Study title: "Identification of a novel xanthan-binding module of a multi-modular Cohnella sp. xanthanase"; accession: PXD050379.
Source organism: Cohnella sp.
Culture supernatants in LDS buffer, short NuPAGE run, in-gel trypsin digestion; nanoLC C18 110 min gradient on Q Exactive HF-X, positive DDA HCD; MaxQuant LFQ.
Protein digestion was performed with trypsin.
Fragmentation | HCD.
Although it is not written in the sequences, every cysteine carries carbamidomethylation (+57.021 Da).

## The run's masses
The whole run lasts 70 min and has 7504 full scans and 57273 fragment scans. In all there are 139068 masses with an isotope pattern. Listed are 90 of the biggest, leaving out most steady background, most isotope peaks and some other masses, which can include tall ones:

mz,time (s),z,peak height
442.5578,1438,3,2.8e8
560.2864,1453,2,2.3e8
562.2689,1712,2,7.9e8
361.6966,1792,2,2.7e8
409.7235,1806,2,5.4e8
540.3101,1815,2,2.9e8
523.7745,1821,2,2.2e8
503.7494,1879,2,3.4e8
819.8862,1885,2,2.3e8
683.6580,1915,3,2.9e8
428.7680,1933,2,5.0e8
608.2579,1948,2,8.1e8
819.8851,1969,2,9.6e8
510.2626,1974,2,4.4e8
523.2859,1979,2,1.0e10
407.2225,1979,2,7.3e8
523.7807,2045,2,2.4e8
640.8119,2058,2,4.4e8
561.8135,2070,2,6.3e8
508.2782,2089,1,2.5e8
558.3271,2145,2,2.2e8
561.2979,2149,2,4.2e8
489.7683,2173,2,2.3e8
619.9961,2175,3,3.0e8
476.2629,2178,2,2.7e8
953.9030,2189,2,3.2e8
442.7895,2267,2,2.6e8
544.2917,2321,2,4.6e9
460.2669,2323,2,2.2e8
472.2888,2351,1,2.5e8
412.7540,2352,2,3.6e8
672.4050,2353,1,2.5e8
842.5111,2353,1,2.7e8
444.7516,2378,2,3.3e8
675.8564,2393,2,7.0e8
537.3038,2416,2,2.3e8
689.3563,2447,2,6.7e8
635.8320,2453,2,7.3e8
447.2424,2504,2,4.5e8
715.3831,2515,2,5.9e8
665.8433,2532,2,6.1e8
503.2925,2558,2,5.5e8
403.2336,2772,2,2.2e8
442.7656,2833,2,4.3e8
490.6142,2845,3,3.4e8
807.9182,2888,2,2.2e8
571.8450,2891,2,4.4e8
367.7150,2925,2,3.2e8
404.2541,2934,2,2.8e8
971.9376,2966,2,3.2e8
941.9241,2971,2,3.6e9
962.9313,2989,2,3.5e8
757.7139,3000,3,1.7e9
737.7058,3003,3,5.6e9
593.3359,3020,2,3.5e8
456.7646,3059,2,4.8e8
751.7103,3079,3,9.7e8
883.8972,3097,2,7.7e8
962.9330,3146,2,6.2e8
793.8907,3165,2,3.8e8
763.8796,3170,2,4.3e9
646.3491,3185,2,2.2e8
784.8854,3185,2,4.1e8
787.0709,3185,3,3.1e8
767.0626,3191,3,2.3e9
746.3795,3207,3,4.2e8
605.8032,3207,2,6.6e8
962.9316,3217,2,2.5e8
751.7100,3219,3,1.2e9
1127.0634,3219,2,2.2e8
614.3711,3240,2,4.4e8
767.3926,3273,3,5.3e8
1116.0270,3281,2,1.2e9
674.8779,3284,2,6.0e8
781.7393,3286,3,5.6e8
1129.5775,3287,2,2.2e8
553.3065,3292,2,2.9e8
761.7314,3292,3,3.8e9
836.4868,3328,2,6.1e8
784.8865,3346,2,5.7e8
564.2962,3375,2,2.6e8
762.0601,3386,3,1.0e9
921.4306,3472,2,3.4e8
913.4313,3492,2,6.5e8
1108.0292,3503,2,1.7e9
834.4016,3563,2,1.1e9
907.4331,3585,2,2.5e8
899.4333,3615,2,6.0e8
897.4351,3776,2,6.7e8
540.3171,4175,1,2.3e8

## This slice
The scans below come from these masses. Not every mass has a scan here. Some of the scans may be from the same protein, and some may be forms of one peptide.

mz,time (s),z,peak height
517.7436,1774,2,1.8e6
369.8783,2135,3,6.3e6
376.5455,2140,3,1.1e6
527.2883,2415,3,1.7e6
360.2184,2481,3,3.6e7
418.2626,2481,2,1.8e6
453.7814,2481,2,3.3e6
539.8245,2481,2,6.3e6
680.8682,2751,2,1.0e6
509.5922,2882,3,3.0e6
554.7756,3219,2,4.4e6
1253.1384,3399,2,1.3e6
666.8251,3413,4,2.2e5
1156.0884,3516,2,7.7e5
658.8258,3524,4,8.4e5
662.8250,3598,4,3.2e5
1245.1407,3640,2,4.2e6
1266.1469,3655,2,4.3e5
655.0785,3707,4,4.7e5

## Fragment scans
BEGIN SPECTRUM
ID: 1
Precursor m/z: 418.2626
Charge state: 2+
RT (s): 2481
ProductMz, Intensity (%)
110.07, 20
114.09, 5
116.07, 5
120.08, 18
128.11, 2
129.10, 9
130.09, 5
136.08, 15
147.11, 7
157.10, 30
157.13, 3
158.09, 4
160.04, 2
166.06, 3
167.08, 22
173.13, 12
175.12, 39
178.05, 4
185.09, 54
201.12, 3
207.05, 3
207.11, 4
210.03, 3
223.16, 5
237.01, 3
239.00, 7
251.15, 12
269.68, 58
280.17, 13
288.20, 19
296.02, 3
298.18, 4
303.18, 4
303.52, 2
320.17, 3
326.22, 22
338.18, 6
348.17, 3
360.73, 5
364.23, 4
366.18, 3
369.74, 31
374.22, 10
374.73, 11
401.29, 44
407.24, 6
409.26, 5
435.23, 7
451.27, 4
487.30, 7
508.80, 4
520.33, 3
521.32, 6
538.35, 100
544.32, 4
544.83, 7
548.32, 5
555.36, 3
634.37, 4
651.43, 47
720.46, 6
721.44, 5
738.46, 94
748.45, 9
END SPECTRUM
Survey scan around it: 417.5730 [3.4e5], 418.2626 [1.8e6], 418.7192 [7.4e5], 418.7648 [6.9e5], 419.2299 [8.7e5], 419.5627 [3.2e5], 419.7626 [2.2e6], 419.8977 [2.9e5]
Top candidate: PSIHLIR
Estimated probability: 99%
Source protein: Stage IV sporulation protein A (spoIVA, A0ABT6TF68, Cohnella hashimotonis)
Fragment assignments:
mz,ion
110.07,imm H
157.10,a2
158.09,y1-NH3
167.08,b2-H2O
173.13,internal-SI-CO
175.12,y1
185.09,b2
201.12,internal-SI
223.16,internal-IH-CO
251.15,internal-IH
269.68,y4^2
280.17,b3-H2O
288.20,y2
298.18,b3
320.17,internal-SIH-H2O
326.22,y5^2
338.18,internal-SIH
360.73,y6-H2O^2
364.23,internal-IHL
369.74,y6^2
401.29,y3
407.24,a4
409.26,p-H2O^2
435.23,b4
451.27,internal-SIHL
520.33,a5
521.32,y4-NH3
538.35,y4
548.32,b5
651.43,y5
720.46,y6-H2O
738.46,y6

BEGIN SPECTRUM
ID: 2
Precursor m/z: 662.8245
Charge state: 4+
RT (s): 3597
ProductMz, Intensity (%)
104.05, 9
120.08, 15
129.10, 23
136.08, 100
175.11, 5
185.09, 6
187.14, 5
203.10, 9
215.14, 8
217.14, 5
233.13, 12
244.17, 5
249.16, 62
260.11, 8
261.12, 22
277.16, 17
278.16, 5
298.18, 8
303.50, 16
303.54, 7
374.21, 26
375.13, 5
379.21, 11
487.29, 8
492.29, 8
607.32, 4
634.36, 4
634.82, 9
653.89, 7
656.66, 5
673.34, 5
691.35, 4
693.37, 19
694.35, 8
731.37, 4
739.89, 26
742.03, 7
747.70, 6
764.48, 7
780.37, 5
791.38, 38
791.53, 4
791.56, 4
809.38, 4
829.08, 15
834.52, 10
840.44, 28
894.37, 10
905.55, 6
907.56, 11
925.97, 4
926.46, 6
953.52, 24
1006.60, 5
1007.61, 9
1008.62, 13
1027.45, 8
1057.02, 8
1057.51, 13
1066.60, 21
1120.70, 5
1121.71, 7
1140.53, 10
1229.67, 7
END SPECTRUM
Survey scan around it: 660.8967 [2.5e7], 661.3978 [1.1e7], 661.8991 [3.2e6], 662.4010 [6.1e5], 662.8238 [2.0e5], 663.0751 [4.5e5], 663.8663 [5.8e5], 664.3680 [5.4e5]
Top candidate: YLMQDFEKDPIKIW(+31.99)DSDIFGR
Estimated probability: 90%
Source protein: Stage IV sporulation protein A (spoIVA, A0ABT6TF68, Cohnella hashimotonis)
Fragment assignments:
mz,ion
104.05,imm M
120.08,imm F
136.08,imm Y
249.16,a2
260.11,internal-MQ
277.16,b2
375.13,internal-MQD
379.21,y3
492.29,y4
607.32,y5
634.82,y10^2
691.35,y11^2
694.35,y6
731.37,y12-NH3^2
739.89,y12^2
747.70,y18^3
791.38,y19^3
809.38,y7
829.08,y20^3
925.97,y15^2
926.46,y15^2 M+1
1027.45,y8
1057.02,y17^2
1057.51,y17^2 M+1
1140.53,y9

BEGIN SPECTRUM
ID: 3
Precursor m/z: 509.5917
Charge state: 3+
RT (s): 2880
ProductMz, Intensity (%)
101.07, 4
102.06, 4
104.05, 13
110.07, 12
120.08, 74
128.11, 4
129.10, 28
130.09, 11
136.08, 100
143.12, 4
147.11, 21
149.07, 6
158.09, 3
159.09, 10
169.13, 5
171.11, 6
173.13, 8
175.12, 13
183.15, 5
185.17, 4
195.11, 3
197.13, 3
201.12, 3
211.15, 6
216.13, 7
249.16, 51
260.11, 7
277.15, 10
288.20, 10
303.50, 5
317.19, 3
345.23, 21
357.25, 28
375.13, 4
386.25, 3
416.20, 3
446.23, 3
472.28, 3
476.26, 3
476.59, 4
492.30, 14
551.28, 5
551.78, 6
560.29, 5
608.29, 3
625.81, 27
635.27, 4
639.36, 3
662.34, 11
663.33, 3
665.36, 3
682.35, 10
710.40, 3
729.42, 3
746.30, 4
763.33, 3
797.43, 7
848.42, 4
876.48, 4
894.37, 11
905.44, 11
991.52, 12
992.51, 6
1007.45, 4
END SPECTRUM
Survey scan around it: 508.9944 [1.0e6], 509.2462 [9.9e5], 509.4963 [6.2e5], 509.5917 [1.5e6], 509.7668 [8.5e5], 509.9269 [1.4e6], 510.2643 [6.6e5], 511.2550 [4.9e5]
Top candidate: YLMQDFEKDPIK
Estimated probability: 99%
Source protein: Stage IV sporulation protein A (spoIVA, A0ABT6TF68, Cohnella hashimotonis)
Fragment assignments:
mz,ion
101.07,imm Q
102.06,imm E
104.05,imm M
120.08,imm F
129.10,y1-H2O
130.09,y1-NH3
136.08,imm Y
147.11,y1
183.15,internal-PI-CO
211.15,internal-PI
249.16,a2
260.11,internal-MQ
277.15,b2
357.25,y3
375.13,internal-MQD
472.28,y4
551.28,y9-H2O^2
551.78,y9-NH3^2
560.29,y9^2
625.81,y10^2
682.35,y11^2
729.42,y6
876.48,y7
991.52,y8

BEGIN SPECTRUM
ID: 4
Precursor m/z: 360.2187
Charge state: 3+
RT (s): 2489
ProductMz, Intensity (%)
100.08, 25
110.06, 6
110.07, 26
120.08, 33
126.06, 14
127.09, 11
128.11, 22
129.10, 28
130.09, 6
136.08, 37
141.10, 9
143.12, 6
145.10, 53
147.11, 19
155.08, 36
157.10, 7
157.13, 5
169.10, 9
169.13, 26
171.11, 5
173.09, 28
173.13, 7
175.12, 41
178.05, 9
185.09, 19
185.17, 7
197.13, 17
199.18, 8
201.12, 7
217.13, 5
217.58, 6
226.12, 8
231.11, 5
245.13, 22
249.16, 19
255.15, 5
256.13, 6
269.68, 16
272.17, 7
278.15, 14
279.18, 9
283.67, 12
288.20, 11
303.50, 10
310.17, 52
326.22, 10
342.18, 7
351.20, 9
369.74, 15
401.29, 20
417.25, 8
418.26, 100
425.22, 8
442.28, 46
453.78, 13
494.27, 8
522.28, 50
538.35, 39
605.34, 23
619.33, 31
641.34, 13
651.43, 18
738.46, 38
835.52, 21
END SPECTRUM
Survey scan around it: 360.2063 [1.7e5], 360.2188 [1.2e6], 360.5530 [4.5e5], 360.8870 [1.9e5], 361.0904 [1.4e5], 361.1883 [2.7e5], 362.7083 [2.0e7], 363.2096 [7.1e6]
Compared with scan 1, the neutral mass is about 243.12 Da heavier. The two peak together, so the shorter may have broken off the longer in the ion source. Shared peaks include that scan's y2, y3, y4, y4^2, y5, y5^2, y6 and y6^2.
Top candidate: ATAPSIHLIR
Estimated probability: 99%
Source protein: Stage IV sporulation protein A (spoIVA, A0ABT6TF68, Cohnella hashimotonis)
Fragment assignments:
mz,ion
110.07,imm H
141.10,internal-AP-CO
145.10,a2
155.08,b2-H2O
157.10,internal-PS-CO
169.10,internal-AP
173.09,b2
173.13,internal-SI-CO
175.12,y1
185.09,internal-PS
201.12,internal-SI
226.12,b3-H2O
256.13,internal-APS
269.68,y4^2
279.18,y7^3
288.20,y2
326.22,y5^2
369.74,y6^2
401.29,y3
418.26,y7^2
453.78,y8^2
538.35,y4
651.43,y5
738.46,y6
835.52,y7

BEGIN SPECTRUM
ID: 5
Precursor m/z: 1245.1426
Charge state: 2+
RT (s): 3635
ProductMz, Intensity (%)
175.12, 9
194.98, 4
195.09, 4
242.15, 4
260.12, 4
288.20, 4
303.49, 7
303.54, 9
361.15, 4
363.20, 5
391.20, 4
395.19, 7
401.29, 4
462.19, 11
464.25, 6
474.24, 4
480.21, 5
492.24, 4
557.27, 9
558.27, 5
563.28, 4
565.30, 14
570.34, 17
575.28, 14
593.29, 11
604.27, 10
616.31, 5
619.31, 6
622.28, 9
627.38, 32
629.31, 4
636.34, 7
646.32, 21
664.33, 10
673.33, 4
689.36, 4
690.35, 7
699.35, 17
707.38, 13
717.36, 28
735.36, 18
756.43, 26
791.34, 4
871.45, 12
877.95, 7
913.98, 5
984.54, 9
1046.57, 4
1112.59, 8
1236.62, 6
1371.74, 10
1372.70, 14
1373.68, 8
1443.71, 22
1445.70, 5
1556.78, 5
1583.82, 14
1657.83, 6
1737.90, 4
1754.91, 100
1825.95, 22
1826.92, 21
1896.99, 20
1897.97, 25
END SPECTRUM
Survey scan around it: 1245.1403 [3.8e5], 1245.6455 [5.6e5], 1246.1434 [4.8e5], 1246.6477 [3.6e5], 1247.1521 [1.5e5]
Top candidate: TTGYGIAAPTLAEMQLDEPELIR
Estimated probability: 99%
Source protein: Stage IV sporulation protein A (spoIVA, A0ABT6TF68, Cohnella hashimotonis)
Fragment assignments:
mz,ion
175.12,y1
242.15,internal-QL
260.12,b3
288.20,y2
391.20,internal-GYGI
401.29,y3
462.19,b5-H2O
480.21,b5
565.30,a6
575.28,b6-H2O
593.29,b6
627.38,y5
636.34,a7
646.32,b7-H2O
664.33,b7
707.38,a8
717.36,b8-H2O
735.36,b8
756.43,y6
871.45,y7
877.95,y15^2
984.54,y8
1046.57,b11
1112.59,y9
1236.62,p-NH3^2
1372.70,y11
1443.71,y12
1556.78,y13
1657.83,y14
1737.90,y15-NH3
1754.91,y15
1825.95,y16
1896.99,y17

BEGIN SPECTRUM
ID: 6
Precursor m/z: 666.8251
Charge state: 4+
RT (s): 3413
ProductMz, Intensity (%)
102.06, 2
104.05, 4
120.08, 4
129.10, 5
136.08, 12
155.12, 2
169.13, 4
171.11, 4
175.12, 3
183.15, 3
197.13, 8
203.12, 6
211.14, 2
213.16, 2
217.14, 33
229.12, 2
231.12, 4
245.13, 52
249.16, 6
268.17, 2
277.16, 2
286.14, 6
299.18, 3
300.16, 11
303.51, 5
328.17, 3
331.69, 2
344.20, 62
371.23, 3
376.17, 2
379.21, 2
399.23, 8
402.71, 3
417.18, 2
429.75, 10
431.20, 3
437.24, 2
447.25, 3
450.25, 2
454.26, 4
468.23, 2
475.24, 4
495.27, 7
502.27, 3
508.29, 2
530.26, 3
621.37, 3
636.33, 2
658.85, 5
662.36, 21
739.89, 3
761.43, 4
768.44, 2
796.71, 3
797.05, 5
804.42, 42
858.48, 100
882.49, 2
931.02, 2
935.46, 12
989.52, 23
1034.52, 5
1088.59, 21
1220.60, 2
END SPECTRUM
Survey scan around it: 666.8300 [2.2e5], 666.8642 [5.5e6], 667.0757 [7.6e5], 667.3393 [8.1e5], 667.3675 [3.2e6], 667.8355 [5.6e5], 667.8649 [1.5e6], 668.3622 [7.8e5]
Top candidate: not identified

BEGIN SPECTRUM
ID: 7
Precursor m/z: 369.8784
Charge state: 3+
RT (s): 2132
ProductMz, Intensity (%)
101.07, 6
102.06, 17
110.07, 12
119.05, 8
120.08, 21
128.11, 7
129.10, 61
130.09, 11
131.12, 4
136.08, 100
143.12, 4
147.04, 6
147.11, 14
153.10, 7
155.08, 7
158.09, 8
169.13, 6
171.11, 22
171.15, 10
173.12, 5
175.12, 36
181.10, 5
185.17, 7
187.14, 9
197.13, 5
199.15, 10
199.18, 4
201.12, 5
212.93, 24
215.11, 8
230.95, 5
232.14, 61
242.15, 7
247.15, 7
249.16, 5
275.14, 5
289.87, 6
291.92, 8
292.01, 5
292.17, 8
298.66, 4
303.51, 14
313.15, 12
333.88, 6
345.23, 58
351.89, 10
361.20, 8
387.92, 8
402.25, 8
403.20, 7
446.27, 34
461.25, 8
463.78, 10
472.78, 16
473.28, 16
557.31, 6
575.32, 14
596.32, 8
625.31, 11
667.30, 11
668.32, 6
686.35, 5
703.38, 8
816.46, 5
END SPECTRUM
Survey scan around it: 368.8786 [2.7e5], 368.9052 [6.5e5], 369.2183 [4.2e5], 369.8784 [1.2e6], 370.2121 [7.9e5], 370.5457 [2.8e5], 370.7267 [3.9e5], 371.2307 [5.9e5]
Top candidate: YKLQETLGR
Estimated probability: 99%
Source protein: Stage IV sporulation protein A (spoIVA, A0ABT6TF68, Cohnella hashimotonis)
Fragment assignments:
mz,ion
101.07,imm Q
102.06,imm E
136.08,imm Y
143.12,internal-LG-CO
158.09,y1-NH3
171.11,internal-LG
173.12,y3^2
175.12,y1
215.11,y2-NH3
232.14,y2
242.15,internal-LQ
275.14,b2-NH3
292.17,b2
345.23,y3
446.27,y4
463.78,y8-H2O^2
472.78,y8^2
473.28,y8^2 M+1
557.31,y5-H2O
575.32,y5
686.35,y6-NH3
703.38,y6
816.46,y7

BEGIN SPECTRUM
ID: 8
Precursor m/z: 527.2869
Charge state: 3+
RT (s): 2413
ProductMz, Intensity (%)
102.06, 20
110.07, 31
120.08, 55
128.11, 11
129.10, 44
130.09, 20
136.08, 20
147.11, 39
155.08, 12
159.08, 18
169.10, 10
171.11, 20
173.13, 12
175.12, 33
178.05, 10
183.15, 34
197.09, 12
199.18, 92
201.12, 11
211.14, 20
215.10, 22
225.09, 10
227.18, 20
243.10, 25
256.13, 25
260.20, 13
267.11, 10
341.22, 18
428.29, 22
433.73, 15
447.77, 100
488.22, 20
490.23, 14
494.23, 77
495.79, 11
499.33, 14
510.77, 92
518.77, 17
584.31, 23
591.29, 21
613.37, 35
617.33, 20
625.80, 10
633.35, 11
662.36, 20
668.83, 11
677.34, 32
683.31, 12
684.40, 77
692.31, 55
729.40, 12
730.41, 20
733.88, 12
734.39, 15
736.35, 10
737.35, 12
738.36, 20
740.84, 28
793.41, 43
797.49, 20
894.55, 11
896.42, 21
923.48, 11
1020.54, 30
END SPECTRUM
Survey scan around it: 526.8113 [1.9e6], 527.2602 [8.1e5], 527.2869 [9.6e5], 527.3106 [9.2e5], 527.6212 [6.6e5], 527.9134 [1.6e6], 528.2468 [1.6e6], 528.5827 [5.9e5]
Top candidate: IIDAFPGHQQGQIR
Estimated probability: 99%
Source protein: Type IV pilus twitching motility protein PilT (KB449_05060, A0ABT6TDC2, Cohnella hashimotonis)
Fragment assignments:
mz,ion
110.07,imm H
120.08,imm F
175.12,y1
199.18,a2
227.18,b2
433.73,y7^2
510.77,y9^2
584.31,y10^2
668.83,y12-NH3^2
677.34,y12^2
729.40,y6
733.88,y13^2
734.39,y13^2 M+1
923.48,y8
1020.54,y9

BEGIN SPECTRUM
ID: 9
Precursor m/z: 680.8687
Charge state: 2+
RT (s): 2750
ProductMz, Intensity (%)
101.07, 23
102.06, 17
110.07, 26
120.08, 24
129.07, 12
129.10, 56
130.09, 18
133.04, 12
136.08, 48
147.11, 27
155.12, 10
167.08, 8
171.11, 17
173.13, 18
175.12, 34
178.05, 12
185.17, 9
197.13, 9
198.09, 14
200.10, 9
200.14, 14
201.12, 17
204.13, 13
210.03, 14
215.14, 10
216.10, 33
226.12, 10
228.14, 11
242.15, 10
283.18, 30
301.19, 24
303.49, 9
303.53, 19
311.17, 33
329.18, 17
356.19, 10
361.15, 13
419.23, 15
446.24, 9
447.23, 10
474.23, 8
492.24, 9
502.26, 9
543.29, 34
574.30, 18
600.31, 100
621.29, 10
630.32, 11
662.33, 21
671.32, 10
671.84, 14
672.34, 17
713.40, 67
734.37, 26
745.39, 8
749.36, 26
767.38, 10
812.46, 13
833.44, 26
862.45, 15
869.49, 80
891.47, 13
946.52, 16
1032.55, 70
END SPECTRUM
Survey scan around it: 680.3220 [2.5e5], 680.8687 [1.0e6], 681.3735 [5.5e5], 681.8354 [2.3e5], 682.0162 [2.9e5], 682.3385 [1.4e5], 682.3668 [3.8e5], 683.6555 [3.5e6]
Top candidate: AGSIYGVLGPNGAGK
Estimated probability: 99%
Source protein: ATP-binding cassette domain-containing protein (KB449_18445, A0ABT6TMA3, Cohnella hashimotonis)
Fragment assignments:
mz,ion
101.07,a2
129.07,b2
129.10,y1-H2O
130.09,y1-NH3
136.08,imm Y
147.11,y1
171.11,internal-LG
173.13,internal-SI-CO
198.09,b3-H2O
201.12,internal-SI
204.13,y2
216.10,b3
301.19,a4
311.17,b4-H2O
329.18,b4
446.24,y5
474.23,b5-H2O
492.24,b5
543.29,y6
600.31,y7
630.32,b7-H2O
713.40,y8
812.46,y9
869.49,y10
1032.55,y11

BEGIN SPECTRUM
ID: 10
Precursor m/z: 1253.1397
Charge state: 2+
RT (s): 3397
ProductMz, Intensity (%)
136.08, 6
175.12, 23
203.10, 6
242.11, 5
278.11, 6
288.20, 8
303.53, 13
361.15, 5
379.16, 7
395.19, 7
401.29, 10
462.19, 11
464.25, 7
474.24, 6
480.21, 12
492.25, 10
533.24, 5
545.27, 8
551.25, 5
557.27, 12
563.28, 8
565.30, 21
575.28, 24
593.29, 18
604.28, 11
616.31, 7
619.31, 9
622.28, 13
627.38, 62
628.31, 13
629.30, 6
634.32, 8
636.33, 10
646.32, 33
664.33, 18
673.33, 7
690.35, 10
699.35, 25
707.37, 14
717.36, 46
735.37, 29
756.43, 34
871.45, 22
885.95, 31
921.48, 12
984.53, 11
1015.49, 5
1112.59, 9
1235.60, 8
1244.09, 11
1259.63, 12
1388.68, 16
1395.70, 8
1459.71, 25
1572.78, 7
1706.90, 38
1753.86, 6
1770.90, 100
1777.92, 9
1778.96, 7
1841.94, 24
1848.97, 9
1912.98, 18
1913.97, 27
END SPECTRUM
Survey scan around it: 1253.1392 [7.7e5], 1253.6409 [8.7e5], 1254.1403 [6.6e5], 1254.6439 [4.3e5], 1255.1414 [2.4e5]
Compared with scan 5, the neutral mass is about 15.99 Da heavier. The peaks in common include scan 5's y1, y2, y3, y5, y6, y7, y8 and y9. Moved by the same mass, divided by the ion's charge: scan 5's y11 to 1388.68, y12 to 1459.71, y13 to 1572.78, y15 to 1770.90, y15^2 to 885.95.
Top candidate: TTGYGIAAPTLAEM(+15.99)QLDEPELIR
Estimated probability: 99%
Source protein: Stage IV sporulation protein A (spoIVA, A0ABT6TF68, Cohnella hashimotonis)
Fragment assignments:
mz,ion
136.08,imm Y
175.12,y1
203.10,b2
242.11,b3-H2O
278.11,internal-GYG
288.20,y2
379.16,internal-TGYG
401.29,y3
462.19,b5-H2O
480.21,b5
565.30,a6
575.28,b6-H2O
593.29,b6
627.38,y5
636.33,a7
646.32,b7-H2O
664.33,b7
707.37,a8
717.36,b8-H2O
735.37,b8
756.43,y6
871.45,y7
885.95,y15^2
921.48,y16^2
984.53,y8
1112.59,y9
1259.63,y10
1388.68,y11
1459.71,y12
1572.78,y13
1706.90,y15-CH4SO
1753.86,y15-NH3
1770.90,y15
1841.94,y16
1848.97,y17-CH4SO
1912.98,y17
1913.97,y17 M+1

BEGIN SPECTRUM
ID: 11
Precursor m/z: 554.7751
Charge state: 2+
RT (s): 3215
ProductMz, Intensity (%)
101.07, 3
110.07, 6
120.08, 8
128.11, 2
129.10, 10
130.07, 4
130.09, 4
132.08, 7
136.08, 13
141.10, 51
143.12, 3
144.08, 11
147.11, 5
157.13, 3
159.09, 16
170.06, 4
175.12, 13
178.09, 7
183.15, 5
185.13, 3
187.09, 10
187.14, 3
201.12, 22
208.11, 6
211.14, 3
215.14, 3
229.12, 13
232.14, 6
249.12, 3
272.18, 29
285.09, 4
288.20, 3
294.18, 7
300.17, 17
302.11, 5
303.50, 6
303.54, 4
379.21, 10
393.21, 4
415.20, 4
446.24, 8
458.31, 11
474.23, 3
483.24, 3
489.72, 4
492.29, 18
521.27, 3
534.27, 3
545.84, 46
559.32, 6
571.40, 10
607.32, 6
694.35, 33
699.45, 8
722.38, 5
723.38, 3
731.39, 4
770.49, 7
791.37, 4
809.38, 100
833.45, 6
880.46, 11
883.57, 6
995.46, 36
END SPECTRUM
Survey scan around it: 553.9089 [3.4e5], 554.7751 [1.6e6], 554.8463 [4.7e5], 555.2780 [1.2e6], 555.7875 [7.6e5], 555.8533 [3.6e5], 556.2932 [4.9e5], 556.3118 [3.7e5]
Against scan 2, the neutral mass is about 1539.73 Da lighter. Shared peaks include that scan's y3, y4, y5, y6 and y7.
Top candidate: IWDSDIFGR
Estimated probability: 99%
Source protein: Stage IV sporulation protein A (spoIVA, A0ABT6TF68, Cohnella hashimotonis)
Fragment assignments:
mz,ion
120.08,imm F
159.09,imm W
175.12,y1
201.12,internal-DI-CO
229.12,internal-DI
232.14,y2
272.18,a2
300.17,b2
302.11,internal-WD
379.21,y3
415.20,b3
489.72,y8-NH3^2
492.29,y4
607.32,y5
694.35,y6
791.37,y7-H2O
809.38,y7
995.46,y8

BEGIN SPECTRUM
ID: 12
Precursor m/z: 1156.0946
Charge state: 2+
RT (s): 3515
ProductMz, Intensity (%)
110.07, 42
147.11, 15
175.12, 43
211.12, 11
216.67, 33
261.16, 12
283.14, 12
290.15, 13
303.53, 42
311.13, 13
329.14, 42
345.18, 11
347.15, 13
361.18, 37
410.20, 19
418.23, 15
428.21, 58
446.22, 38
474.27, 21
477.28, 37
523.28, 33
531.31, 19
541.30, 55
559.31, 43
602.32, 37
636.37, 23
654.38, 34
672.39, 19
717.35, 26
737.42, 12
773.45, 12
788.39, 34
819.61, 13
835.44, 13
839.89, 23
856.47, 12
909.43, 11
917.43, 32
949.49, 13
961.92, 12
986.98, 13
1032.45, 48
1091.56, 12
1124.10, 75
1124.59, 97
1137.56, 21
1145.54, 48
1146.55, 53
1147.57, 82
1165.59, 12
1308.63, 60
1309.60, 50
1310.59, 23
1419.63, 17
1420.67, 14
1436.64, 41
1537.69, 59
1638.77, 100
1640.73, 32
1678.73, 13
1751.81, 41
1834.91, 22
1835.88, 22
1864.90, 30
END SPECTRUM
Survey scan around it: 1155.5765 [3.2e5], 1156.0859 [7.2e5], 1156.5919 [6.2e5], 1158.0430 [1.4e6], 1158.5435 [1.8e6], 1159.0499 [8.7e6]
Top candidate: TGSTVLLTTQYLDEADQLADR selected as M+1
Estimated probability: 90%
Source protein: ATP-binding cassette domain-containing protein (KB449_18445, A0ABT6TMA3, Cohnella hashimotonis)
Fragment assignments:
mz,ion
175.12,y1
290.15,y2
329.14,b4-H2O
345.18,internal-GSTV
347.15,b4
361.18,y3
418.23,a5
428.21,b5-H2O
446.22,b5
474.27,y4
531.31,a6
541.30,b6-H2O
559.31,b6
602.32,y5
654.38,b7-H2O
672.39,b7
717.35,y6
773.45,b8
788.39,y7
856.47,b9-H2O
917.43,y8
1032.45,y9
1145.54,y10
1146.55,y10 M+1
1165.59,b11
1419.63,y12-NH3
1436.64,y12
1537.69,y13
1638.77,y14
1751.81,y15
1864.90,y16

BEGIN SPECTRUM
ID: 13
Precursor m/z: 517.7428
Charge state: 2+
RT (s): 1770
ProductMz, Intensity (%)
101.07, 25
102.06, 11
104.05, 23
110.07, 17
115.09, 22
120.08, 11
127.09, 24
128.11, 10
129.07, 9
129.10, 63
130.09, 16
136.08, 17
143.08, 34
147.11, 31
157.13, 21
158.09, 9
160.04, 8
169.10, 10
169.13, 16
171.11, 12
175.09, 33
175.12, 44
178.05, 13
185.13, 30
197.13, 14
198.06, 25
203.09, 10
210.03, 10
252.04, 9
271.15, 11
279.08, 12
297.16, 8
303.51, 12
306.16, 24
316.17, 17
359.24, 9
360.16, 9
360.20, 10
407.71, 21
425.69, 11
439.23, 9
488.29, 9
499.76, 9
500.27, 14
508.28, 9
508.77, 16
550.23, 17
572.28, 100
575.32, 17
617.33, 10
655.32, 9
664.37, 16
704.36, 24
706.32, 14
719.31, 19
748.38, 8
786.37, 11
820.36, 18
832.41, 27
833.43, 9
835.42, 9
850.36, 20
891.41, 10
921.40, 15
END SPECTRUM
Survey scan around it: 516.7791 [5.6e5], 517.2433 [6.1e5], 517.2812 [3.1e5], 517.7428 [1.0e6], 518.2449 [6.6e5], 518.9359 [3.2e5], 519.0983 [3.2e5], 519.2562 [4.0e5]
Top candidate: IAMM(+15.99)PDNAR
Estimated probability: 99%
Source protein: Stage IV sporulation protein A (spoIVA, A0ABT6TF68, Cohnella hashimotonis)
Fragment assignments:
mz,ion
104.05,imm M
157.13,a2
158.09,y1-NH3
175.12,y1
185.13,b2
316.17,b3
360.16,y6^2
360.20,y3
425.69,y7^2
572.28,y5
655.32,y6-CH4SO
719.31,y6
850.36,y7
921.40,y8

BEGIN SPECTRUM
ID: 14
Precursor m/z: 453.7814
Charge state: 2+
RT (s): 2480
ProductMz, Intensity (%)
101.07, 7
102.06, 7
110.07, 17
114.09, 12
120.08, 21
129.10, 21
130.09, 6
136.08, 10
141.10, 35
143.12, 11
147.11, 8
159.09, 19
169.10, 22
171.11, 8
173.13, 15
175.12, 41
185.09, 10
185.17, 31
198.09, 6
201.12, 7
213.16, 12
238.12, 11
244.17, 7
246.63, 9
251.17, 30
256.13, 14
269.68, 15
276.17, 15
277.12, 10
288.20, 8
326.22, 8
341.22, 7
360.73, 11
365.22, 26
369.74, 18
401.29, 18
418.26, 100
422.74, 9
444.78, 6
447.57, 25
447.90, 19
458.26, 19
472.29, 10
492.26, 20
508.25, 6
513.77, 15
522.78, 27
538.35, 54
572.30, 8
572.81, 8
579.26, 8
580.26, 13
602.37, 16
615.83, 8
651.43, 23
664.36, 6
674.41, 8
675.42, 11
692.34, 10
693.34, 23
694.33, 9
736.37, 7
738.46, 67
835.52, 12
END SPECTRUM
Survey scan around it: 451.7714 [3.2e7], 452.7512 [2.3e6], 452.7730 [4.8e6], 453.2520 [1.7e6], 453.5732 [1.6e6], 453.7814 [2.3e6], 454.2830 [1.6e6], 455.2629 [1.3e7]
Relative to scan 1, the neutral mass is about 71.04 Da heavier. The two peak together, so the shorter may have broken off the longer in the ion source. The peaks in common include that scan's y2, y3, y4, y4^2, y5, y5^2, y6 and y6^2. Moved by the same mass: scan 1's b2 to 256.13 (b3 here).
Top candidate: APSIHLIR
Estimated probability: 99%
Source protein: Stage IV sporulation protein A (spoIVA, A0ABT6TF68, Cohnella hashimotonis)
Fragment assignments:
mz,ion
110.07,imm H
141.10,a2
169.10,b2
173.13,internal-SI-CO
175.12,y1
185.09,internal-PS
201.12,internal-SI
238.12,b3-H2O
256.13,b3
269.68,y4^2
288.20,y2
326.22,y5^2
360.73,y6-H2O^2
369.74,y6^2
401.29,y3
418.26,y7^2
444.78,p-H2O^2
538.35,y4
651.43,y5
738.46,y6
835.52,y7

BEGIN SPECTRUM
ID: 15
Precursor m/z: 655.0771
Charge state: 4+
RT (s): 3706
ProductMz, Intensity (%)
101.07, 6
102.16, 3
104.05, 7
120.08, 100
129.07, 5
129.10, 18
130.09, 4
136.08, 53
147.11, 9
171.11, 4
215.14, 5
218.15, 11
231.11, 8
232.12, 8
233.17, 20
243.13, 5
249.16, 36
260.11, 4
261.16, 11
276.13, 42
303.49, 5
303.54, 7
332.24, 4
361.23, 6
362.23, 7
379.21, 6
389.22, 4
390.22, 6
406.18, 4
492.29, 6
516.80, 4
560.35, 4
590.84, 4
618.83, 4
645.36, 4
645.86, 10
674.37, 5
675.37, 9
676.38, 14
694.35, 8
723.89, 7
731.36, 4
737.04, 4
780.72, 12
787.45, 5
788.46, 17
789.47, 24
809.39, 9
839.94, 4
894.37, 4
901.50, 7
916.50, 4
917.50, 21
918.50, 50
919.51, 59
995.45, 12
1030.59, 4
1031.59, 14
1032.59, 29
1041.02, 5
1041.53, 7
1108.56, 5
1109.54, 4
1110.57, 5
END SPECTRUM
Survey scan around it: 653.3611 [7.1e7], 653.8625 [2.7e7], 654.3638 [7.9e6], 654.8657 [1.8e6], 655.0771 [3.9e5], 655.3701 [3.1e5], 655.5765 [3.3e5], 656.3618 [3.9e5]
Top candidate: YLMQDFEKDPIKIWDSDIFGR selected as M+1
Estimated probability: 95%
Source protein: Stage IV sporulation protein A (spoIVA, A0ABT6TF68, Cohnella hashimotonis)
Fragment assignments:
mz,ion
101.07,imm Q
104.05,imm M
120.08,imm F
136.08,imm Y
249.16,a2
379.21,y3
492.29,y4
618.83,y10^2
675.37,y11^2
694.35,y6
723.89,y12^2
737.04,y18^3
780.72,y19^3
809.39,y7
995.45,y8
1041.02,y17^2
1041.53,y17^2 M+1
1108.56,y9

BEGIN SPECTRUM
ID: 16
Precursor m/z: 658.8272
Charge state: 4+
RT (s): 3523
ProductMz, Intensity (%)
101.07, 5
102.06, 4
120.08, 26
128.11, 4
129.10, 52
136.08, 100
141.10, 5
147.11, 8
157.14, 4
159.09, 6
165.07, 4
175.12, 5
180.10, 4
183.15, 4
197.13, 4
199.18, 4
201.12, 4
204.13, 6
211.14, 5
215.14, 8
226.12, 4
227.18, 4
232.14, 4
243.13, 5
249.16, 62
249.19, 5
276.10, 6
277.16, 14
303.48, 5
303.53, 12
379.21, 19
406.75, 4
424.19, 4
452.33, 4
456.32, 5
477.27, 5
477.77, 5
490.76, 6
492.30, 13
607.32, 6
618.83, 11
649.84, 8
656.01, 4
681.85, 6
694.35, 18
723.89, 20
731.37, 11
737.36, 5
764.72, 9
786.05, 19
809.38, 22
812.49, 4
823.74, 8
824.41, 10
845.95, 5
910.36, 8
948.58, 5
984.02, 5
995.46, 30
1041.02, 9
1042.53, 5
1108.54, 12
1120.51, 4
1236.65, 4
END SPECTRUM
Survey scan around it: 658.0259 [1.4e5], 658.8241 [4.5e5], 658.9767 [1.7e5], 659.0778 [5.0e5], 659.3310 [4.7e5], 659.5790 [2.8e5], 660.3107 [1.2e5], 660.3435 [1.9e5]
Against scan 2, the neutral mass is about 15.99 Da lighter. Shared peaks include scan 2's b2, y3, y4, y5, y6 and y7. Moved by the same mass, divided by the ion's charge: that scan's y19^3 to 786.05, y20^3 to 823.74.
Top candidate: YLM(+15.99)QDFEKDPIKIWDSDIFGR
Estimated probability: 99%
Source protein: Stage IV sporulation protein A (spoIVA, A0ABT6TF68, Cohnella hashimotonis)
Fragment assignments:
mz,ion
101.07,imm Q
102.06,imm E
120.08,imm F
136.08,imm Y
159.09,imm W
175.12,y1
183.15,internal-PI-CO
211.14,internal-PI
232.14,y2
249.16,a2
276.10,internal-M(+15.99)Q
277.16,b2
379.21,y3
424.19,b3
492.30,y4
607.32,y5
618.83,y10^2
656.01,y16^3
694.35,y6
723.89,y12^2
786.05,y19^3
809.38,y7
823.74,y20^3
995.46,y8
1041.02,y17^2
1108.54,y9
1236.65,y10

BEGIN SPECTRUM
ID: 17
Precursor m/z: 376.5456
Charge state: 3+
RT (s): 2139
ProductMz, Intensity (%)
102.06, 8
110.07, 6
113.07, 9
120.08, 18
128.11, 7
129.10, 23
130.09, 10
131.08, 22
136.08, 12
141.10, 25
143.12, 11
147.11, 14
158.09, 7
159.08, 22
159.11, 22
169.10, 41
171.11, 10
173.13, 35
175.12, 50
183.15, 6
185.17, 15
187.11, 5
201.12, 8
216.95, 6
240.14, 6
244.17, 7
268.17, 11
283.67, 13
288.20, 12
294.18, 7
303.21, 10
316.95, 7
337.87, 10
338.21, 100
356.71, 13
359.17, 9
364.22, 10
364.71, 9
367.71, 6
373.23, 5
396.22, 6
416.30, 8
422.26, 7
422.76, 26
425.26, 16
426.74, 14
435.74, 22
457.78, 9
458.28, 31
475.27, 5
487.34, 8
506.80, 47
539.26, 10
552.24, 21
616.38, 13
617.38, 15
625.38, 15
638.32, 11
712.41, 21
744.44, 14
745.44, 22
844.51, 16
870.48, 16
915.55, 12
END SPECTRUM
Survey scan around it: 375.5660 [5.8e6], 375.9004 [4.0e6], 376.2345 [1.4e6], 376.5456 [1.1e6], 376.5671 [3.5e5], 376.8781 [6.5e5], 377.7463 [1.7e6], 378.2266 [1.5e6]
Top candidate: ASVGTSSLHLR
Estimated probability: 99%
Source protein: ATP-binding cassette domain-containing protein (KB449_18445, A0ABT6TMA3, Cohnella hashimotonis)
Fragment assignments:
mz,ion
110.07,imm H
131.08,a2
158.09,y1-NH3
159.08,b2
175.12,y1
240.14,b3-H2O
288.20,y2
356.71,y6^2
425.26,y3
426.74,y8-H2O^2
435.74,y8^2
625.38,y5
712.41,y6
870.48,y8

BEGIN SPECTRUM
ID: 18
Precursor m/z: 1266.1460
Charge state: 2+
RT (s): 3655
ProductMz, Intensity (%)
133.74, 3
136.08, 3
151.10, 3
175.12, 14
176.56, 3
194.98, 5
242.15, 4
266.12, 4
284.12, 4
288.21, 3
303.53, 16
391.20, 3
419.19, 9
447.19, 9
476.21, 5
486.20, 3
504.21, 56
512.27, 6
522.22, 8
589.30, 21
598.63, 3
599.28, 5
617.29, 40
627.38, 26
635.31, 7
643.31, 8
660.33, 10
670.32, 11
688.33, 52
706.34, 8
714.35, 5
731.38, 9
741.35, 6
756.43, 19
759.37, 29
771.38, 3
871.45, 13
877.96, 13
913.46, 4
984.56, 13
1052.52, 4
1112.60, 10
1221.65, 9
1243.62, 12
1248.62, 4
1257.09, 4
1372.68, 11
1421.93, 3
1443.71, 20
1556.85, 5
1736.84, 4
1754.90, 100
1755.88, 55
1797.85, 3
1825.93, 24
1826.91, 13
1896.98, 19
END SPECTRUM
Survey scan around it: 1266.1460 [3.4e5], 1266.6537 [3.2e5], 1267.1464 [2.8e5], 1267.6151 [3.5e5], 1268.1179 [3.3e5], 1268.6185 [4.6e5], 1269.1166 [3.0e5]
Top candidate: (+42.01)-TTGYGIAAPTLAEMQLDEPELIR
Estimated probability: 30%
Source protein: Stage IV sporulation protein A (spoIVA, A0ABT6TF68, Cohnella hashimotonis), if the peptide is right
Fragment assignments:
mz,ion
136.08,imm Y
175.12,y1
242.15,internal-QL
284.12,b3-H2O
288.21,y2
391.20,internal-GYGI
447.19,b4-H2O
504.21,b5-H2O
512.27,internal-PTLAE
522.22,b5
617.29,b6-H2O
627.38,y5
635.31,b6
643.31,internal-PTLAEM
688.33,b7-H2O
706.34,b7
756.43,y6
759.37,b8-H2O
871.45,y7
877.96,y15^2
913.46,y16^2
1112.60,y9
1243.62,y10
1372.68,y11
1443.71,y12
1754.90,y15
1825.93,y16
1896.98,y17

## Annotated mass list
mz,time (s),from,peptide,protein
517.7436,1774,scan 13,IAMM(+15.99)PDNAR,spoIVA
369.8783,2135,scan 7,YKLQETLGR,spoIVA
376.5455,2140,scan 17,ASVGTSSLHLR,ATP-binding cassette domain-containing protein (A0ABT6TMA3)
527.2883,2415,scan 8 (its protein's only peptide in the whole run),IIDAFPGHQQGQIR,Type IV pilus twitching motility protein PilT (A0ABT6TDC2) (rests on one peptide)
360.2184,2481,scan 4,ATAPSIHLIR,spoIVA
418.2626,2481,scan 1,PSIHLIR,spoIVA
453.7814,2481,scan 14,APSIHLIR,spoIVA
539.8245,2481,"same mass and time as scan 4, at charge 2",ATAPSIHLIR,spoIVA
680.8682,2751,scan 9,AGSIYGVLGPNGAGK,ATP-binding cassette domain-containing protein (A0ABT6TMA3)
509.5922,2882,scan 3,YLMQDFEKDPIK,spoIVA
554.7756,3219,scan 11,IWDSDIFGR,spoIVA
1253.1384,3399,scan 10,TTGYGIAAPTLAEM(+15.99)QLDEPELIR,spoIVA
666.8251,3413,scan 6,no label,-
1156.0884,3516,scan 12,TGSTVLLTTQYLDEADQLADR selected as M+1,ATP-binding cassette domain-containing protein (A0ABT6TMA3)
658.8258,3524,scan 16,YLM(+15.99)QDFEKDPIKIWDSDIFGR,spoIVA
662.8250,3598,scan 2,YLMQDFEKDPIKIW(+31.99)DSDIFGR,spoIVA
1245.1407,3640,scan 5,TTGYGIAAPTLAEMQLDEPELIR,spoIVA
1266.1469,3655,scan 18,(+42.01)-TTGYGIAAPTLAEMQLDEPELIR (only a guess),"spoIVA, if the peptide is right"
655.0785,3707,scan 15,YLMQDFEKDPIKIWDSDIFGR selected as M+1,spoIVA

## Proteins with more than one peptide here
- Scans 1, 2, 3, 4, 5, 7, 10, 11, 13, 14, 15 and 16: 9 peptides of Stage IV sporulation protein A (spoIVA, A0ABT6TF68, Cohnella hashimotonis). These scans cover residues 362-384, 395-404, 427-447 and 461-478 of its 492 residues. Scan 18 may belong here too.
- Scans 9, 12 and 17: 3 peptides of ATP-binding cassette domain-containing protein (KB449_18445, A0ABT6TMA3, Cohnella hashimotonis). These scans cover residues 42-56, 197-217 and 237-247 of its 343 residues.